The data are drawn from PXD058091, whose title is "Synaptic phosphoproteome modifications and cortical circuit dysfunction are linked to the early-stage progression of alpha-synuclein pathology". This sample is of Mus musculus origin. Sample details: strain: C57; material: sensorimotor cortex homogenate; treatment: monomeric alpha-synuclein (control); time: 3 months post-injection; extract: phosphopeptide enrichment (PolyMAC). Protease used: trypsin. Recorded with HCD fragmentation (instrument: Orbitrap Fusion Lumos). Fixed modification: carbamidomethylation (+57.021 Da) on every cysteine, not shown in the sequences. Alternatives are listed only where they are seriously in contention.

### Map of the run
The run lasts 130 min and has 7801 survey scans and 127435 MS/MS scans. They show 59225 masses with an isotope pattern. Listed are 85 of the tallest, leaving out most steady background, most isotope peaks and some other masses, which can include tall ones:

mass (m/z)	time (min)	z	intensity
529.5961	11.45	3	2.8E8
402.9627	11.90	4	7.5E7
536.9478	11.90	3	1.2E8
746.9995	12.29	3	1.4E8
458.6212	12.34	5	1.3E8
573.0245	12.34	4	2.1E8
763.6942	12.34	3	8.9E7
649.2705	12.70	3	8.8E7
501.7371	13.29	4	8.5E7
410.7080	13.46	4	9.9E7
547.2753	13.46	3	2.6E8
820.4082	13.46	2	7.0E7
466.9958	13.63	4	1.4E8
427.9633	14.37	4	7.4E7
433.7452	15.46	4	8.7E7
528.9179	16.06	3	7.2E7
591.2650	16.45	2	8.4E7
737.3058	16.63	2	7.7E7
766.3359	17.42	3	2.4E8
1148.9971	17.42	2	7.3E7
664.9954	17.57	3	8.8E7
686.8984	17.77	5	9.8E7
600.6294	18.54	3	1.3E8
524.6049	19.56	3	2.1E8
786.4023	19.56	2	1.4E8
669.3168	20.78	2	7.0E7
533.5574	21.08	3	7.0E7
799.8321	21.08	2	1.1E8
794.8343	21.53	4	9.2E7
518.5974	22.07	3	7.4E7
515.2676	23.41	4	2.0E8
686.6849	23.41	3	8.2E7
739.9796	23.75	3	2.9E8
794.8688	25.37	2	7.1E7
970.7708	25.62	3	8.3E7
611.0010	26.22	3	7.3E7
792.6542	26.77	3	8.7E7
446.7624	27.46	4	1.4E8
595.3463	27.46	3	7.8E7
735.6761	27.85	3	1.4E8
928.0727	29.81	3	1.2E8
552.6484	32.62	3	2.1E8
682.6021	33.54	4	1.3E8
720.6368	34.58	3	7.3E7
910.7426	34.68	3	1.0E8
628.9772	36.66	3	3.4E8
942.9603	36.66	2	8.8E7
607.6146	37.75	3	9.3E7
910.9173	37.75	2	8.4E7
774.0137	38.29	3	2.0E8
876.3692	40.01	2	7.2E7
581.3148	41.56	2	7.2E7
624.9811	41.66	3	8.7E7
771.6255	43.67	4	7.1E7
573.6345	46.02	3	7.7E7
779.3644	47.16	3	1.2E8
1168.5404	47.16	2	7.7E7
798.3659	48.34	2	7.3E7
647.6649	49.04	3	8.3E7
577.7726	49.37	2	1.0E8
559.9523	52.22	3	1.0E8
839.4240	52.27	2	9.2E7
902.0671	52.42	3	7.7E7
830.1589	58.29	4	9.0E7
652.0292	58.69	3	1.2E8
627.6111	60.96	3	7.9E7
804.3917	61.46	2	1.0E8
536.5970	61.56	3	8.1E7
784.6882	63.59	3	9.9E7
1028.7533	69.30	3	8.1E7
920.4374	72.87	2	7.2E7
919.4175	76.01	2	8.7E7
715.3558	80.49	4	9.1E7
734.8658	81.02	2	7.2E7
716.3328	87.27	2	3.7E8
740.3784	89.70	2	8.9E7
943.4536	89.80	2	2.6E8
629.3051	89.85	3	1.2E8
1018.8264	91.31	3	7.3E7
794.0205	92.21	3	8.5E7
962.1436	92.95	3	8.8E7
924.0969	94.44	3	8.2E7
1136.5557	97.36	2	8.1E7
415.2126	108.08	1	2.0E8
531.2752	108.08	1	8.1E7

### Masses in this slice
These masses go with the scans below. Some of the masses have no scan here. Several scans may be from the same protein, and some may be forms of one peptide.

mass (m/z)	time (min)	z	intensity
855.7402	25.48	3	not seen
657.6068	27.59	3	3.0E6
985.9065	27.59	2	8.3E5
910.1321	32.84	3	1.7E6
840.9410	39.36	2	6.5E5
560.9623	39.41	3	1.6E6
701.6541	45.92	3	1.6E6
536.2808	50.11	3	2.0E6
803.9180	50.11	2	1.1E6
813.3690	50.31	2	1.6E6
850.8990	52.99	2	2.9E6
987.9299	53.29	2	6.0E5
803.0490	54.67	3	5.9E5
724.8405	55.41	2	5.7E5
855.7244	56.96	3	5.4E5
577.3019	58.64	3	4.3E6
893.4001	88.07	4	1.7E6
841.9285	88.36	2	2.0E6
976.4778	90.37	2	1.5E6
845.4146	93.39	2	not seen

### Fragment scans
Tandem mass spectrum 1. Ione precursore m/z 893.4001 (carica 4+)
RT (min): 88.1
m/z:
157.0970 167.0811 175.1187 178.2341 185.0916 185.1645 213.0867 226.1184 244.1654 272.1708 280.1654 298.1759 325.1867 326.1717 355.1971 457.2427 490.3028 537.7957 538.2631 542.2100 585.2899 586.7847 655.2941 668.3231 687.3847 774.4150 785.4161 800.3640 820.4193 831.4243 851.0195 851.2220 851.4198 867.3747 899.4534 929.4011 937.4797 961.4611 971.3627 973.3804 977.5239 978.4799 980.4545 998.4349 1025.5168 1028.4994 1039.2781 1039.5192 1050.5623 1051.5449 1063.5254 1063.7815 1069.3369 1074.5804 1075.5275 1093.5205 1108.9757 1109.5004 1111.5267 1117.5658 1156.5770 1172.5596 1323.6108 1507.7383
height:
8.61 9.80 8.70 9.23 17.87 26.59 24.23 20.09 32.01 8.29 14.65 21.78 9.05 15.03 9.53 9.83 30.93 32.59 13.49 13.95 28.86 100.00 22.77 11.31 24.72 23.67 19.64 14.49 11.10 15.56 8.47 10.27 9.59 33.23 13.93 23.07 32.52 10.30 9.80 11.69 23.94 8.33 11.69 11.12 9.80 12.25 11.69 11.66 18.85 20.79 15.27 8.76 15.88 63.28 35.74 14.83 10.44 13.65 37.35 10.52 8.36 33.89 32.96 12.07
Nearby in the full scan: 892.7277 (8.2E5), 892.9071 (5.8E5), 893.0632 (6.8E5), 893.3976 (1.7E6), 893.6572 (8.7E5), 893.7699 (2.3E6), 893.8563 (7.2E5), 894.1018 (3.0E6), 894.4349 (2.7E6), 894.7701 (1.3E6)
Identified fragments: nothing assigned
Top candidate: unidentified

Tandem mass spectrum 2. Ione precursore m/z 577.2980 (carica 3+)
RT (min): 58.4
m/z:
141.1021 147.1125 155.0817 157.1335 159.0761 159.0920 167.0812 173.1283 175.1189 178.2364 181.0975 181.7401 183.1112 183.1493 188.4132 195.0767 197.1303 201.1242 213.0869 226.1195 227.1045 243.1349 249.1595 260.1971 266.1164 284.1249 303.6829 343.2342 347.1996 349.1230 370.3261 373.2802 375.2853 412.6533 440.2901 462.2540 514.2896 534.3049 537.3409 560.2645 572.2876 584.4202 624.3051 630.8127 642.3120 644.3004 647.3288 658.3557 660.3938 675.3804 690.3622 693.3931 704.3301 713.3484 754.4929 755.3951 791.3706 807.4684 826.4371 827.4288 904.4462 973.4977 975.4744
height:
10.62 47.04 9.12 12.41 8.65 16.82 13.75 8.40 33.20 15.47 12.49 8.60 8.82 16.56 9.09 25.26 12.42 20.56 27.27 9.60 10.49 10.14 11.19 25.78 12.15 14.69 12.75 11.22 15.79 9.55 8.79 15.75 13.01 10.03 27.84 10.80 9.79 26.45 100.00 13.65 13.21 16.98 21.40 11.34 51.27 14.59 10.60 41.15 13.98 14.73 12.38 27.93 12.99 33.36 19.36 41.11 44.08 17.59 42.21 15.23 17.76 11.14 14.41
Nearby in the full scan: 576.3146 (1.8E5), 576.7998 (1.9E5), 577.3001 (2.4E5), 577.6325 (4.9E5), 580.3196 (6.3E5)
Identified fragments: y1 147.1125 | int(LS-CO) 173.1283 | int(LS-H2O) 183.1112 | a2 183.1493 | int(PV) 197.1303 | int(LS) 201.1242 | int(PAG) 226.1195 | int(EL) 243.1349 | y6-H3PO4++ 303.6829 | y3 343.2342 | y7-H3PO4++ 347.1996 | y4 440.2901 | y5 537.3409 | b7-H2O 624.3051 | b7 642.3120 | y7-H3PO4 693.3931 | y6 704.3301 | b8 755.3951 | y7 791.3706 | b9 826.4371 | y8 904.4462 | y9 975.4744
Top candidate: LPAGSSELALSS[Phospho]PPPVK
Est. probability: 98%

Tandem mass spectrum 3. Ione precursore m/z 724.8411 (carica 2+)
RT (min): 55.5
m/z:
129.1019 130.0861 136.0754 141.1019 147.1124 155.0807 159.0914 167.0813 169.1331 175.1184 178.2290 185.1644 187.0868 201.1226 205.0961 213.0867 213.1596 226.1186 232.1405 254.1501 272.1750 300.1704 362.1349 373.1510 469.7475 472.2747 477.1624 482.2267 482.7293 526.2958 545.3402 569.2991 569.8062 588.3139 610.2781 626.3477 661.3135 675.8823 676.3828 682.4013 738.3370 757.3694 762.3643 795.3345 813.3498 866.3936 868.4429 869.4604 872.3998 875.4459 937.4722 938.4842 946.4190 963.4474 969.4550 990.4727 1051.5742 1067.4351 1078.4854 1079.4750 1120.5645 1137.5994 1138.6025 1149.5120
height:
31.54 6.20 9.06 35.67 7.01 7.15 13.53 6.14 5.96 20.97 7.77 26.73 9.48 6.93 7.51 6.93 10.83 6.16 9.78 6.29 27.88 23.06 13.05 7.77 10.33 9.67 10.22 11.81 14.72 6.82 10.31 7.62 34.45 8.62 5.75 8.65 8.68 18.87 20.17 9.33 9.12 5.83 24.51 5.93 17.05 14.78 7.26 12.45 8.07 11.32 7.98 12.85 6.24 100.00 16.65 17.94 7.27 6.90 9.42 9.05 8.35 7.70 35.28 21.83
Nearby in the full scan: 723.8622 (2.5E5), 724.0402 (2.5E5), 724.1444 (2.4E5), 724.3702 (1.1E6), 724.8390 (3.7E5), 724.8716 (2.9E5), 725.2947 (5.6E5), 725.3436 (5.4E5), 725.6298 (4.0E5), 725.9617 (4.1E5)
Identified fragments: Imm-W 159.0914 | y1 175.1184 | int(PGA) 226.1186 | y2 232.1405 | a2 272.1750 | b2 300.1704 | int(WAD) 373.1510 | y9++ 482.2267 | y5 610.2781 | y6 738.3370 | y8 866.3936 | y9-NH3 946.4190 | y9 963.4474 | y11 1149.5120
Top candidate: LWADPGAQACFGR
Est. probability: 99%

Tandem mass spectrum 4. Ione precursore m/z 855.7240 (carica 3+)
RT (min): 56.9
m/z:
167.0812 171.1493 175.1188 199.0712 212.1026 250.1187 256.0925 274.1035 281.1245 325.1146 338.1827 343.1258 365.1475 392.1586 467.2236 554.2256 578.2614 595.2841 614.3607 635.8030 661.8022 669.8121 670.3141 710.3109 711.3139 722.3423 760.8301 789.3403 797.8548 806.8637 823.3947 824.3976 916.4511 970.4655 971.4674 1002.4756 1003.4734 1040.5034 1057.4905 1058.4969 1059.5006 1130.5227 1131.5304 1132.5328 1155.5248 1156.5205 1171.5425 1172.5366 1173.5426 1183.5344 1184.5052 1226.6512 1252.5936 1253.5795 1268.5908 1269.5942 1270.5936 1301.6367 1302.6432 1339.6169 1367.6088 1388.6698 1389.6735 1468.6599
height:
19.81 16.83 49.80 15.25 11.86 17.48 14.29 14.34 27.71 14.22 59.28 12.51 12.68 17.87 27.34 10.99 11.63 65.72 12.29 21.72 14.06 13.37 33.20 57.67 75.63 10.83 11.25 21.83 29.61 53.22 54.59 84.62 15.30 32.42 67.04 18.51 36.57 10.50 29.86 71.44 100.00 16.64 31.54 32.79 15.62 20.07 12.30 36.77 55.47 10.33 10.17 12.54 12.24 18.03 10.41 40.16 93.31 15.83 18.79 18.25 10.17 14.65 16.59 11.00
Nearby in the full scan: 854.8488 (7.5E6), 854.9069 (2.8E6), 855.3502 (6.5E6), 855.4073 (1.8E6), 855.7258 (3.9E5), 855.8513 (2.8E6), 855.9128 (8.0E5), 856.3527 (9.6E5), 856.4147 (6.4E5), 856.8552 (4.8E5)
Identified fragments: nothing assigned
Top candidate: no confident match

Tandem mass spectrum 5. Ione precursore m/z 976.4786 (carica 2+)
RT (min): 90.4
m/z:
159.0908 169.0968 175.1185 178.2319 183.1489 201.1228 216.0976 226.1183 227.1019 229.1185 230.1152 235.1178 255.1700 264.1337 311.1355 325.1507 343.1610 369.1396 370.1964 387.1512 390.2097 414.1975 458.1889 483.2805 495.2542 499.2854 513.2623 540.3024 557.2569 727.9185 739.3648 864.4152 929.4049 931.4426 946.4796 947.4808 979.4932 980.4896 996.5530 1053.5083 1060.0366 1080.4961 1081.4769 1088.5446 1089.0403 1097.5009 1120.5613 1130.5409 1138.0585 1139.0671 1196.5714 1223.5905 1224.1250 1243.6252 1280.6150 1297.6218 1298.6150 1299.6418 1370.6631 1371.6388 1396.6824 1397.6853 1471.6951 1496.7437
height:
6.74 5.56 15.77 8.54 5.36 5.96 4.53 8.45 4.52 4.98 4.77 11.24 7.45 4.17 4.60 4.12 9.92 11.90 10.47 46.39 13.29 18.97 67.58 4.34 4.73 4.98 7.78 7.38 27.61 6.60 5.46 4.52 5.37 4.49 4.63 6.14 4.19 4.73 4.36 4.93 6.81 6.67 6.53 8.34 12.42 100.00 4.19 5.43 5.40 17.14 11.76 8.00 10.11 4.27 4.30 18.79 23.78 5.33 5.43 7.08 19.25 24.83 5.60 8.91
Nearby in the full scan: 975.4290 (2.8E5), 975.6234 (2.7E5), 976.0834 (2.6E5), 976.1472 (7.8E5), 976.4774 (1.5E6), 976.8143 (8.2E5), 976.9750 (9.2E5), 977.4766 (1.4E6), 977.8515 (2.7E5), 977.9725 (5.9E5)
Identified fragments: y1 175.1185 | b3 311.1355 | y3 390.2097 | b8 864.4152 | y10 1088.5446 | b12 1280.6150
Top candidate: [Gln->pyro-Glu]-QQAHTLTTLSSEPGQSQR
Est. probability: 40%

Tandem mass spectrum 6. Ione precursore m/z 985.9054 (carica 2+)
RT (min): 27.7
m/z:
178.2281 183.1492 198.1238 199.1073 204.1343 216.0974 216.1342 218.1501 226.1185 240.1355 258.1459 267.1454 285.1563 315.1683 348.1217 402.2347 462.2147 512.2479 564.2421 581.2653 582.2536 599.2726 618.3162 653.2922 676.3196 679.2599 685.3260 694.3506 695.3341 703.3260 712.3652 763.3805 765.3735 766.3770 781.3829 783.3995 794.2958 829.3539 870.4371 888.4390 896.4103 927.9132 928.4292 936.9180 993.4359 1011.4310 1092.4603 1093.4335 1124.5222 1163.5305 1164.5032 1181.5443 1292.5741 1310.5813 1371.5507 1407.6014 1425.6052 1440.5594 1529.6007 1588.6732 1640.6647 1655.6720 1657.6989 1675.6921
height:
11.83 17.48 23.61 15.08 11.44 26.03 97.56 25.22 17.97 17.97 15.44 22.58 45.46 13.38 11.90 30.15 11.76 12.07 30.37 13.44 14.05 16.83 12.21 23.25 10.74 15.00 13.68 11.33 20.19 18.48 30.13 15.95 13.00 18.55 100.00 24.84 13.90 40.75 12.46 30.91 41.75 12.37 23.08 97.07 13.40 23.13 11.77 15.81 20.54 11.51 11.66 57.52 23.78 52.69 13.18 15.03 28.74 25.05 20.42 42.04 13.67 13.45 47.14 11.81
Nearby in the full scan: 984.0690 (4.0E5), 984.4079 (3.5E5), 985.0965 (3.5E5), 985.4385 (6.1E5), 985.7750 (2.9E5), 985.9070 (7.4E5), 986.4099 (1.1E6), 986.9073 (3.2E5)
Identified fragments: b2-H2O 198.1238 | b2-NH3 199.1073 | b2 216.1342 | y2 218.1501 | b3-H3PO4 285.1563 | y3-H2O 315.1683 | y4 462.2147 | int(DYRE) 564.2421 | y5 618.3162 | y6-H2O 763.3805 | y6 781.3829 | y14-H3PO4++ 829.3539 | y7 896.4103 | p-H3PO4++ 936.9180 | y8-H2O 993.4359 | y8 1011.4310 | b10-H3PO4 1092.4603 | y9 1124.5222 | y10-H2O 1163.5305 | y10-NH3 1164.5032 | y10 1181.5443 | y11-H2O 1292.5741 | y11 1310.5813 | y12-H2O 1407.6014 | y12 1425.6052 | y13 1588.6732 | b14-H3PO4 1655.6720 | y14-H3PO4 1657.6989
Top candidate: SKS[Phospho]YDEGLDDYREDAK
Est. probability: 99%

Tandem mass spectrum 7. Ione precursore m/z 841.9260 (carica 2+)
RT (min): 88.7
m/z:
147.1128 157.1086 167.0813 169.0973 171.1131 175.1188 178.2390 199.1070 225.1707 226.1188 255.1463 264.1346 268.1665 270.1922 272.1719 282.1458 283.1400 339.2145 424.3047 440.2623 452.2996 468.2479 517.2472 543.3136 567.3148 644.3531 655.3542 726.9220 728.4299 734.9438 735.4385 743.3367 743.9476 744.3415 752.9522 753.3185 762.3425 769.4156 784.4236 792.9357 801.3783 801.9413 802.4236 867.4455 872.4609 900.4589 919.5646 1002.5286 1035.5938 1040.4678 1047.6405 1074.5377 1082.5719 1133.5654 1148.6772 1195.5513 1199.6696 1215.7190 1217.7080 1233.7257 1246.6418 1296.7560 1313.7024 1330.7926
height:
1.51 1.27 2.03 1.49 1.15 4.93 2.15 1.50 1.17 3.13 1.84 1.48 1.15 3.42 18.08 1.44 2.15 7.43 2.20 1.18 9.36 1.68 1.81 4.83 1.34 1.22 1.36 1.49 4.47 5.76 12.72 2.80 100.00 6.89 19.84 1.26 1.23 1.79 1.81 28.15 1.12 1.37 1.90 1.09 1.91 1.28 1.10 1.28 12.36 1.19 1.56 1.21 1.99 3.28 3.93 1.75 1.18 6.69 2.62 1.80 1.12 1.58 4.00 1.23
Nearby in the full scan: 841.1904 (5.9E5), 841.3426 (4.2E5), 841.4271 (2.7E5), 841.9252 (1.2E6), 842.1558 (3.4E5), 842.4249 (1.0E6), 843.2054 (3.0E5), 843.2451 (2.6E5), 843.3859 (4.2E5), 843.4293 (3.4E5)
Identified fragments: y1-H2O 157.1086 | y1 175.1188 | y2-NH3 255.1463 | int(LPG) 268.1665 | b2 270.1922 | y2 272.1719 | b3-H3PO4 339.2145 | y4-H3PO4 440.2623 | b4-H3PO4 452.2996 | y6-H3PO4 655.3542 | y6 753.3185 | p-H3PO4++ 792.9357 | b9-H3PO4 919.5646 | y10-H3PO4 1035.5938 | b10-H3PO4 1047.6405 | y10 1133.5654 | y11-H3PO4 1148.6772 | y11 1246.6418 | b12-H3PO4 1313.7024
Top candidate: RLS[Phospho]LPGLLSQVS[Phospho]PR
Est. probability: 99%

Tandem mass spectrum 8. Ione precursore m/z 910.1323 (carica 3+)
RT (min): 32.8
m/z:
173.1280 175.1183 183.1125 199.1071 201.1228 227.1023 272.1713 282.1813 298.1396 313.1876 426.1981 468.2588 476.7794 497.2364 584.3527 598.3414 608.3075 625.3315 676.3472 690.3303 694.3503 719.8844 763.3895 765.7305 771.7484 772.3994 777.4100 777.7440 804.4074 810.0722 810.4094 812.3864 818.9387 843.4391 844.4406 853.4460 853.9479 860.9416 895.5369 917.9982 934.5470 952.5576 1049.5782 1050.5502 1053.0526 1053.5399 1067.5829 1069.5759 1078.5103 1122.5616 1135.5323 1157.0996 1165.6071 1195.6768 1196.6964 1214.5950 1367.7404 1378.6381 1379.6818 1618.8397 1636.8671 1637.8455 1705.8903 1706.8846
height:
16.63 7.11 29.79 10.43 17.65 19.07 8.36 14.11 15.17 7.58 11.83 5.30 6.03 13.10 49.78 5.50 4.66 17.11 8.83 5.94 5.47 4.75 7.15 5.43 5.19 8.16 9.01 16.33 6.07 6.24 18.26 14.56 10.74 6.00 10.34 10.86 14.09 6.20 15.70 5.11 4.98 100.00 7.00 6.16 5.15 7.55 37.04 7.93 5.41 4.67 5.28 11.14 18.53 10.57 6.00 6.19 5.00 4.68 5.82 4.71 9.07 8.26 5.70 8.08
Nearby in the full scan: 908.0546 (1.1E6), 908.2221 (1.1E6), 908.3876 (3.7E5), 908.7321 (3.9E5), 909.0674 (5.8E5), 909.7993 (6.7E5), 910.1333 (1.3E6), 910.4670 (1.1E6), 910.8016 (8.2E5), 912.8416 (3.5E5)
Identified fragments: a2 173.1280 | y1 175.1183 | b2-H2O 183.1125 | int(PT) 199.1071 | b2 201.1228 | int(PE) 227.1023 | y2 272.1713 | b3-H2O 282.1813 | int(PEA) 298.1396 | int(PSK) 313.1876 | int(PEAQ) 426.1981 | y9++ 476.7794 | int(PEAQA) 497.2364 | y5 584.3527 | y11++ 598.3414 | int(PEAQAK) 625.3315 | y14++ 719.8844 | y16++ 818.9387 | y17-H3PO4++ 853.4460 | y17-H3PO4++ isotope 853.9479 | y8 895.5369 | y9-H2O 934.5470 | y9 952.5576 | y10-H2O 1049.5782 | y10-NH3 1050.5502 | y10 1067.5829 | y23-H3PO4++ 1165.6071 | y11 1195.6768 | y23++ 1214.5950 | y13 1367.7404 | y16-H2O 1618.8397 | y16 1636.8671 | y17-H3PO4 1705.8903 | y17-H3PO4 isotope 1706.8846
Top candidate: VTVPEAQAKS[Phospho]PTAGDKDGPTLPSKPR as its M+1 isotope
Est. probability: 90%

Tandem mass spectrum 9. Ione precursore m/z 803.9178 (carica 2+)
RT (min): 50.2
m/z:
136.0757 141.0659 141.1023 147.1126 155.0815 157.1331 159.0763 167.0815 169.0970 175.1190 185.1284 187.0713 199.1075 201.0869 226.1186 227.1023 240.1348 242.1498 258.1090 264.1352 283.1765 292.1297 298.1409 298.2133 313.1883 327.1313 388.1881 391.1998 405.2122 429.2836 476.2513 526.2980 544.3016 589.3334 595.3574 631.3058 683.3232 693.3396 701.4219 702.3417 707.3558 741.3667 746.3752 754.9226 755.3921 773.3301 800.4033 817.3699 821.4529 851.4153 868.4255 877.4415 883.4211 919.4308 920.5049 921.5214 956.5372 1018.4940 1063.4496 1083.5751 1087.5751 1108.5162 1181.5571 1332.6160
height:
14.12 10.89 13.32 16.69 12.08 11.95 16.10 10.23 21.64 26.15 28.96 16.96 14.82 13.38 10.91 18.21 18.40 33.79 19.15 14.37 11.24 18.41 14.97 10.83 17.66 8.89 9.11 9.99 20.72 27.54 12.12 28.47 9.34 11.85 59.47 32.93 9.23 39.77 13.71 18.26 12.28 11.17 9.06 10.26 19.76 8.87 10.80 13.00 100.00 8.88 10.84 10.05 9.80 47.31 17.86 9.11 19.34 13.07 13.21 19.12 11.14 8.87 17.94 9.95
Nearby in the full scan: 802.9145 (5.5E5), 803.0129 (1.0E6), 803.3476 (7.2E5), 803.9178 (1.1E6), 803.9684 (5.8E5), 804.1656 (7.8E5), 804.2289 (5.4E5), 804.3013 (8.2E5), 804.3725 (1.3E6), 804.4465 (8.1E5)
Identified fragments: Imm-Y 136.0757 | y1 147.1126 | a2 157.1331 | b2 185.1284 | int(PGK) 283.1765 | b3 298.2133 | int(ALQ) 313.1883 | int(QYV) 391.1998 | int(LQY) 405.2122 | y4 429.2836 | int(ALQY) 476.2513 | b5 589.3334 | y6-H3PO4 595.3574 | y6 693.3396 | p-H3PO4++ 754.9226 | y8-H3PO4 821.4529 | y8 919.4308 | y9-H3PO4 920.5049 | y9 1018.4940 | y10-H3PO4 1083.5751 | y10 1181.5571 | b12 1332.6160
Top candidate: LALQYVPEPS[Phospho]PGKK
Est. probability: 99%

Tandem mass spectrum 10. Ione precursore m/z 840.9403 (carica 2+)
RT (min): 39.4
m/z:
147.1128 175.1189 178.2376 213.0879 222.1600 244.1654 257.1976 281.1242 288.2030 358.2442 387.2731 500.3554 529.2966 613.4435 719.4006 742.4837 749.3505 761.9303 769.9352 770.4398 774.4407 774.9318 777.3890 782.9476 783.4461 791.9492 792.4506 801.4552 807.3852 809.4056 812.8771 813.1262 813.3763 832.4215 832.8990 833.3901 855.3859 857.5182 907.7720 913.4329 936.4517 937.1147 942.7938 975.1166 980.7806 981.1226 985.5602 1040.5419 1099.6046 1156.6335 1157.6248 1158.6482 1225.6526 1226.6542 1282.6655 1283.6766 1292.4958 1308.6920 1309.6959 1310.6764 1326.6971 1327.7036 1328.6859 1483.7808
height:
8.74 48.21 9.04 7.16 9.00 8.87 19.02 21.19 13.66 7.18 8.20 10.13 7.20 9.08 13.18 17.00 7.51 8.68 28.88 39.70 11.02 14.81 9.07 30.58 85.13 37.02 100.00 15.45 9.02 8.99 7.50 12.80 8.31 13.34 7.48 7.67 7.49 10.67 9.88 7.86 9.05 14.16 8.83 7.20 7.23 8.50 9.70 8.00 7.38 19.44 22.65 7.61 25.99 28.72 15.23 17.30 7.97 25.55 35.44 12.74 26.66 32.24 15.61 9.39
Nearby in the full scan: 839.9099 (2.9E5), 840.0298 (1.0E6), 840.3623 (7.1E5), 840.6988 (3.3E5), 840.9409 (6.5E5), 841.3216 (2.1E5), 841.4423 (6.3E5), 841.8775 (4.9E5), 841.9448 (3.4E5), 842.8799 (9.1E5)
Identified fragments: y1 175.1189 | b2 257.1976 | y2 288.2030 | b3 358.2442 | y3 387.2731 | y4 500.3554 | y5 613.4435 | y6 742.4837 | p-H3PO4++ 791.9492 | p-NH3++ 832.4215 | y7 857.5182 | y8 985.5602 | y9 1099.6046 | y10 1156.6335 | y11-H3PO4 1225.6526 | y11-H3PO4 isotope 1226.6542 | y12-H3PO4 1326.6971 | y12-H3PO4 isotope 1327.7036
Top candidate: KKTS[Phospho]GNQDEILVIR
Est. probability: 99%

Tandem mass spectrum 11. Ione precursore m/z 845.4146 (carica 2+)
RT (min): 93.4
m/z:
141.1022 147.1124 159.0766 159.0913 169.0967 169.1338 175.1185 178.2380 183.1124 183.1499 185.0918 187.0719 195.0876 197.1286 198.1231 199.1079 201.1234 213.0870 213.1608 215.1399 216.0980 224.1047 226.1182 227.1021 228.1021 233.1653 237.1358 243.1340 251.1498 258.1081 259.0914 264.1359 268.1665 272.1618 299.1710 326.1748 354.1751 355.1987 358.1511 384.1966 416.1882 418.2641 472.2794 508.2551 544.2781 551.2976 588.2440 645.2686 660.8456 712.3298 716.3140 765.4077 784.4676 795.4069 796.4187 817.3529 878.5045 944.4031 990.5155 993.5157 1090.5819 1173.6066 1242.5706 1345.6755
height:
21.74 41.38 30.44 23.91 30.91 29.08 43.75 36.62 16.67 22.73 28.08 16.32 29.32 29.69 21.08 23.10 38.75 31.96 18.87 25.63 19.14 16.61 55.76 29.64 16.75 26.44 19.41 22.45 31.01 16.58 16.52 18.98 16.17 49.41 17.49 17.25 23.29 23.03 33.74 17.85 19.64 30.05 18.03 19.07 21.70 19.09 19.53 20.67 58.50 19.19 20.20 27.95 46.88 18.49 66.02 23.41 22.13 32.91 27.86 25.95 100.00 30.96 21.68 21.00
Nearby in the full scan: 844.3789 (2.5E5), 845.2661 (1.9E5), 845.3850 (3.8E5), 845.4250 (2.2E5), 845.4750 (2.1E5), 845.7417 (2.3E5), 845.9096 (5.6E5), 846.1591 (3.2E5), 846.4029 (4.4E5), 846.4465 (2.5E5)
Identified fragments: y1 147.1124 | b2 159.0766 | b3 272.1618 | y4 418.2641 | int(PDLAF) 544.2781 | y12-H3PO4++ 660.8456 | y7 765.4077 | p-H3PO4++ 796.4187 | y8 878.5045 | y9 993.5157 | y10 1090.5819 | y11-H3PO4 1173.6066
Top candidate: TGLFT[Phospho]PDLAFEATVK
Est. probability: 99%

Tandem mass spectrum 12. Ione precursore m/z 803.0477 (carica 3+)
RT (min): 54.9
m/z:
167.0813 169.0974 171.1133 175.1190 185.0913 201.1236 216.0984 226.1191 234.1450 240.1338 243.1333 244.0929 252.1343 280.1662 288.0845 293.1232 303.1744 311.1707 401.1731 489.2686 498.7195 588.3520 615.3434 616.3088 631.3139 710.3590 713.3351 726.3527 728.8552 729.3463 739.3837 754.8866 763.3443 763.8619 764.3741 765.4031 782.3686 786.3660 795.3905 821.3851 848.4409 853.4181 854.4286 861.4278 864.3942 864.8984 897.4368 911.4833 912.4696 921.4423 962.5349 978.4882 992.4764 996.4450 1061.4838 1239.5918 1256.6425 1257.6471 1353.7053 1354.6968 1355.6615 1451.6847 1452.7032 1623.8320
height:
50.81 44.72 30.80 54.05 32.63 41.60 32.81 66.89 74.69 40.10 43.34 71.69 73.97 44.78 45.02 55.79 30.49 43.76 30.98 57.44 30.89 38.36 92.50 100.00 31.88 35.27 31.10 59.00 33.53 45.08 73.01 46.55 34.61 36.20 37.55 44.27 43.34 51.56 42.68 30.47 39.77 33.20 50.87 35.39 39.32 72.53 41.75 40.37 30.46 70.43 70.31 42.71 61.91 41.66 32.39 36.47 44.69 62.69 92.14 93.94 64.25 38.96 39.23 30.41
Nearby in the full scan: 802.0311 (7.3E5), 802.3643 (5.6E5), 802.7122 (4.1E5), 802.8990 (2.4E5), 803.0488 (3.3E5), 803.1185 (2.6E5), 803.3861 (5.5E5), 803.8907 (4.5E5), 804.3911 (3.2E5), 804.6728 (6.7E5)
Identified fragments: nothing assigned
Top candidate: not identified

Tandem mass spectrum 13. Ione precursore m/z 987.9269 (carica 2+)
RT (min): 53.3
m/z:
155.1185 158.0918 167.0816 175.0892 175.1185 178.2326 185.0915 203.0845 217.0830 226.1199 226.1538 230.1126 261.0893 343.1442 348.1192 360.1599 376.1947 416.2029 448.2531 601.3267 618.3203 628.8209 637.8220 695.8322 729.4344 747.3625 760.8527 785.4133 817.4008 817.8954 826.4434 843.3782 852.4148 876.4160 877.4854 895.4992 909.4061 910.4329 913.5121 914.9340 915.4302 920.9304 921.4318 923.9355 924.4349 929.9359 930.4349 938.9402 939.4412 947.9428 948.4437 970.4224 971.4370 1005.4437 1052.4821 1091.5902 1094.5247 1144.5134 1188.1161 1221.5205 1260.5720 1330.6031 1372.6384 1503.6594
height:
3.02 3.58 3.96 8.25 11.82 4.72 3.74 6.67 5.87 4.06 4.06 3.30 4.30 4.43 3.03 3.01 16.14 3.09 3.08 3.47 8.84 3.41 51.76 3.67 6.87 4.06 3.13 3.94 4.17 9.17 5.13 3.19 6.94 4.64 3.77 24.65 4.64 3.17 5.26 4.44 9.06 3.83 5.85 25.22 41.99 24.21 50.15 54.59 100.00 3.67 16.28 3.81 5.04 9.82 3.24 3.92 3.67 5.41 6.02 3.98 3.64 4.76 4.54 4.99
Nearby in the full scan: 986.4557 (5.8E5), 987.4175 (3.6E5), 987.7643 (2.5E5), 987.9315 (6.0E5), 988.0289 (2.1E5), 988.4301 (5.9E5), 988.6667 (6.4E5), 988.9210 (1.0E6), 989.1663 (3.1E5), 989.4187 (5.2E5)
Identified fragments: y1-NH3 158.0918 | y1 175.1185 | int(LMD) 360.1599 | y4 376.1947 | y6 618.3203 | y11-H2O++ 628.8209 | y11++ 637.8220 | y7 747.3625 | y13++ 760.8527 | y14++ 817.4008 | y15-NH3++ 852.4148 | y8 876.4160 | p-H3PO4++ 938.9402 | p-H3PO4++ isotope 939.4412 | b8 970.4224 | y9 1005.4437 | y10-NH3 1144.5134 | b12-H3PO4 1372.6384 | y13-NH3 1503.6594
Top candidate: S[Phospho]SSLMDIREEELEGGSR
Est. probability: 70%
Could also be: SS[Phospho]SLMDIREEELEGGSR (15%); SSS[Phospho]LMDIREEELEGGSR (15%)

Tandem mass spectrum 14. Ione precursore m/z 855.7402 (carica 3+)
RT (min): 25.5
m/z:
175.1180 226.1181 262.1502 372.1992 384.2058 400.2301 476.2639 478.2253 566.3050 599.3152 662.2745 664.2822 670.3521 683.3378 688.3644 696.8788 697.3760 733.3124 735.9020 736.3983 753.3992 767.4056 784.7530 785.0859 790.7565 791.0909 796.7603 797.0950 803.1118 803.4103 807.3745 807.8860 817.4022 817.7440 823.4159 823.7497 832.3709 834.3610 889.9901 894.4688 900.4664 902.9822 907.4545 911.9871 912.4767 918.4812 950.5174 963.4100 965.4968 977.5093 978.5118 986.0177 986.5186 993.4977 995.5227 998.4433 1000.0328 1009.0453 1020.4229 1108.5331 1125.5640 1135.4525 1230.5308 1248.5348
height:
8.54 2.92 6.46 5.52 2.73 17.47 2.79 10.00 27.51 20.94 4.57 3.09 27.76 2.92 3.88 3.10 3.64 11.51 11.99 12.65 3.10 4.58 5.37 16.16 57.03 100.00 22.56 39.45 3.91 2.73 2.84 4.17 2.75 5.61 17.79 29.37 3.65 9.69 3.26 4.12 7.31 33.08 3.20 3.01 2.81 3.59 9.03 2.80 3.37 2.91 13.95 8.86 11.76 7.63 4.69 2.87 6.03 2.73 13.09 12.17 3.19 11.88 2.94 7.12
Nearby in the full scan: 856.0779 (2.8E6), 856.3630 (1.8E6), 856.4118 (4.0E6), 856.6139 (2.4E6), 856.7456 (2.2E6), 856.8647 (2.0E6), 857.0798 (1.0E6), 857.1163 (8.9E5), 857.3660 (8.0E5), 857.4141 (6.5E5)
Identified fragments: y1 175.1180 | y11++ 688.3644 | b7 807.3745 | y7 907.4545 | b9-H3PO4 963.4100 | y8 978.5118 | y9-NH3 1108.5331 | y9 1125.5640
Top candidate: DVEKGFMS[Phospho]SKHIFALFNTEQR as its M+1 isotope
Est. probability: 35%
Could also be: DVEKGFMSS[Phospho]KHIFALFNTEQR as its M+1 isotope (35%)

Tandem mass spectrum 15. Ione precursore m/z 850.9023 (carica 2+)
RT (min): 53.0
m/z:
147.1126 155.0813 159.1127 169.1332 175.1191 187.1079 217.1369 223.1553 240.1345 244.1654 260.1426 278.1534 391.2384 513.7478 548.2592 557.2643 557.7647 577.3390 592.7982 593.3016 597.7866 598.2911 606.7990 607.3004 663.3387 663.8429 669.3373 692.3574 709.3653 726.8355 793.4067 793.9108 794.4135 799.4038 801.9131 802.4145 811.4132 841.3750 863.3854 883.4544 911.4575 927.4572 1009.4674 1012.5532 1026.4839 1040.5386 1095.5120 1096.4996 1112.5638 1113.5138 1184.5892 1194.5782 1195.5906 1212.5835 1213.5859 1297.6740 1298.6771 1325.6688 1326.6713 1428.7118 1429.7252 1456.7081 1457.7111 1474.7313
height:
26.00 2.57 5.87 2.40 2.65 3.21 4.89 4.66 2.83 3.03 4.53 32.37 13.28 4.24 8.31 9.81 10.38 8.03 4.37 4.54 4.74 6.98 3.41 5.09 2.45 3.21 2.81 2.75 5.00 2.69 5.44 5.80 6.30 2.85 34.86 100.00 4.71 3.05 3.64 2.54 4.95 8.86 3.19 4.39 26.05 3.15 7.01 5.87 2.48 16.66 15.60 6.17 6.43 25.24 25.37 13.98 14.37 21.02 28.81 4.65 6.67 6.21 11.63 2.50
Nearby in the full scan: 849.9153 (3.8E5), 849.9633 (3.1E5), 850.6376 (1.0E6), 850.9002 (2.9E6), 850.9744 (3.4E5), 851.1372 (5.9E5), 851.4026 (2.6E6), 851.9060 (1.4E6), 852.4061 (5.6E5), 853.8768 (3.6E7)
Identified fragments: y1 147.1126 | y2-H2O 260.1426 | y2 278.1534 | y3 391.2384 | b9-H3PO4++ 513.7478 | b10-H3PO4++ 557.2643 | b10-H3PO4++ isotope 557.7647 | y5 577.3390 | b11-H3PO4++ 606.7990 | b11-H3PO4++ isotope 607.3004 | b12-H3PO4++ 663.3387 | b12-H3PO4++ isotope 663.8429 | b6-H3PO4 669.3373 | y6 692.3574 | p-H3PO4++ 801.9131 | b8-H3PO4 911.4575 | b9-H3PO4 1026.4839 | b10-H3PO4 1113.5138 | b11-H3PO4 1212.5835 | b11-H3PO4 isotope 1213.5859 | b12-H3PO4 1325.6688 | b12-H3PO4 isotope 1326.6713 | b13-H3PO4 1456.7081
Top candidate: S[Phospho]VSQERLEDSVLMK
Est. probability: 60%
Could also be: SVS[Phospho]QERLEDSVLMK (40%)

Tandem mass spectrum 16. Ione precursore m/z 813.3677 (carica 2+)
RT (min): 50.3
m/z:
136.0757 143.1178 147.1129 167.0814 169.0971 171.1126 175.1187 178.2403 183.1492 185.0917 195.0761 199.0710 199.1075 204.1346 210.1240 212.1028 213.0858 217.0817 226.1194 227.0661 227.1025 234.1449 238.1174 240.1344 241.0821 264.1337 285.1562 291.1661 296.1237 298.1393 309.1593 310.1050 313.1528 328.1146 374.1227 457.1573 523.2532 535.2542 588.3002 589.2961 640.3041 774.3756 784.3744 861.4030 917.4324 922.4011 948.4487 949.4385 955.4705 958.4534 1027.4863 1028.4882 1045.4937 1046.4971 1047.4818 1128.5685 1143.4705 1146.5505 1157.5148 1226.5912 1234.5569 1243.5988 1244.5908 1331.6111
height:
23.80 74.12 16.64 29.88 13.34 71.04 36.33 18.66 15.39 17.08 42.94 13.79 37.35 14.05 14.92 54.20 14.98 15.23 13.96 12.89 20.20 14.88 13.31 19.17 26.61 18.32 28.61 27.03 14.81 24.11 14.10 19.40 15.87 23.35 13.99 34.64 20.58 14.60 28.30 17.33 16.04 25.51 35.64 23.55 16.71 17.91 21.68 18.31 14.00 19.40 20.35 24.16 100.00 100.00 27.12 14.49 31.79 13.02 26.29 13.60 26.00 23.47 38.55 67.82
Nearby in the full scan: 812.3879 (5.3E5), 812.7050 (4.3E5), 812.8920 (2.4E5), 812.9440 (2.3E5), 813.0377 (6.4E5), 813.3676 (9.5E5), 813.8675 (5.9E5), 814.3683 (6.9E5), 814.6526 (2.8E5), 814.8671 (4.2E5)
Identified fragments: a2 143.1178 | y1 147.1129 | b2 171.1126 | y2 204.1346 | b3 285.1562 | y3 291.1661 | int(NPT) 313.1528 | y10-H3PO4++ 523.2532 | y6-H3PO4 588.3002 | y7-H3PO4 774.3756 | y8-H3PO4 861.4030 | y9-H3PO4 948.4487 | y10-H3PO4 1045.4937 | y10-H3PO4 isotope 1046.4971 | y10 1143.4705 | y11-H3PO4 1146.5505 | y12-H3PO4 1243.5988
Top candidate: AVNPTPSSWS[Phospho]LDSGK
Est. probability: 90%
Could also be: AVNPTPSSWSLDS[Phospho]GK (5%)

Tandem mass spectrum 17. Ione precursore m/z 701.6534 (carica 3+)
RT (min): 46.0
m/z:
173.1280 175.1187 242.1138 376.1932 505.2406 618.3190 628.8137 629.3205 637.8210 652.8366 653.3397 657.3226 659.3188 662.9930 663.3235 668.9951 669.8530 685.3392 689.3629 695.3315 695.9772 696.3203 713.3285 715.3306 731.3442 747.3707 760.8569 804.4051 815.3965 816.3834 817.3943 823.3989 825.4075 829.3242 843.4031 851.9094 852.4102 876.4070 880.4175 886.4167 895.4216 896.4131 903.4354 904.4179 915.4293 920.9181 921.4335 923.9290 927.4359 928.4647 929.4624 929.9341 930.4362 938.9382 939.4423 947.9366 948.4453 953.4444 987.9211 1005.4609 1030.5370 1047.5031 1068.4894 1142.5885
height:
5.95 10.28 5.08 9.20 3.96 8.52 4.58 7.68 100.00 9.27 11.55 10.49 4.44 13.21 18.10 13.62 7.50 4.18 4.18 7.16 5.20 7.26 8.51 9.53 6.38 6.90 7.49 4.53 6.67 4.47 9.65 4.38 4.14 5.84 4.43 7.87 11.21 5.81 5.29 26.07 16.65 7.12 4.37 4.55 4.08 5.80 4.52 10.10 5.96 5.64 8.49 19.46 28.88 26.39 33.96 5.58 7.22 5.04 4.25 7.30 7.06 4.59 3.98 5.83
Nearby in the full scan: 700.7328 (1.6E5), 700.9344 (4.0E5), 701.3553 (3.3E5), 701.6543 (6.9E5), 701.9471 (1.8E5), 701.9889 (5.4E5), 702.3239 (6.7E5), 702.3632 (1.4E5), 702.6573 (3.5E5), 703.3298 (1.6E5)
Identified fragments: y1 175.1187 | y4 376.1932 | y5 505.2406 | y6 618.3190 | y11-H2O++ 628.8137 | y11++ 637.8210 | p-H3PO4+++ 668.9951 | y12++ 695.3315 | p-NH3+++ 695.9772 | b7-H3PO4 731.3442 | y7 747.3707 | y13++ 760.8569 | b14-H3PO4++ 815.3965 | y14++ 817.3943 | b7 829.3242 | y15-H3PO4++ 851.9094 | y15-H3PO4++ isotope 852.4102 | y8 876.4070 | y16-H3PO4++ 895.4216 | y17-H3PO4++ 938.9382 | y17-H3PO4++ isotope 939.4423 | y17++ 987.9211 | y9 1005.4609
Top candidate: KSSS[Phospho]LMDIREEELEGGSR
Est. probability: 90%
Could also be: KSS[Phospho]SLMDIREEELEGGSR (5%)

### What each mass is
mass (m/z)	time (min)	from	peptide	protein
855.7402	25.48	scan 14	DVEKGFMS[Phospho]SKHIFALFNTEQR as its M+1 isotope (only a guess)	Dnm1, if the peptide is right
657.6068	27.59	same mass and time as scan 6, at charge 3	SKS[Phospho]YDEGLDDYREDAK	Arhgap21
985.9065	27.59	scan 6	SKS[Phospho]YDEGLDDYREDAK	Arhgap21
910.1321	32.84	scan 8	VTVPEAQAKS[Phospho]PTAGDKDGPTLPSKPR as its M+1 isotope	Slc24a2
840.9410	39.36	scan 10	KKTS[Phospho]GNQDEILVIR	Dnm1
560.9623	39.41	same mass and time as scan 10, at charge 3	KKTS[Phospho]GNQDEILVIR	Dnm1
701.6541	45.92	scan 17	KSSS[Phospho]LMDIREEELEGGSR (site uncertain)	Als2
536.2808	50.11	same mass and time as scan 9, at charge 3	LALQYVPEPS[Phospho]PGKK	Sytl2
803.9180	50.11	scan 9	LALQYVPEPS[Phospho]PGKK	Sytl2
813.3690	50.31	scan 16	AVNPTPSSWS[Phospho]LDSGK (site uncertain)	Dock4
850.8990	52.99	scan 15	S[Phospho]VSQERLEDSVLMK (site uncertain)	Arhgap21
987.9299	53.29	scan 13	S[Phospho]SSLMDIREEELEGGSR (site uncertain)	Als2
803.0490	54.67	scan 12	no label	-
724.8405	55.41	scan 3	LWADPGAQACFGR	Gnaz
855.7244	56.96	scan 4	no label	-
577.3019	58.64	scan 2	LPAGSSELALSS[Phospho]PPPVK	Rgs12
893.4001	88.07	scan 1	no label	-
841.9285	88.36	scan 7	RLS[Phospho]LPGLLSQVS[Phospho]PR	Als2
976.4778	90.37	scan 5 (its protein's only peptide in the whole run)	[Gln->pyro-Glu]-QQAHTLTTLSSEPGQSQR (only a guess)	Sox9, if the peptide is right (rests on one peptide)
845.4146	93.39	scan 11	TGLFT[Phospho]PDLAFEATVK	a variant or close relative of Dnm1

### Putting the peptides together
- Scans 6 and 15: 2 peptides of Rho GTPase-activating protein 21 (Arhgap21, Q6DFV3). These scans cover residues 452-465 and 873-888 of its 1945 residues.
- Scans 7, 13 and 17: 3 peptides of Alsin (Als2, Q920R0). These scans cover residues 457-488 of its 1651 residues.
- Scans 10 and 11: 2 peptides of Dynamin-1 (Dnm1, P39053) or of its close relatives. Scan 14 may belong here too.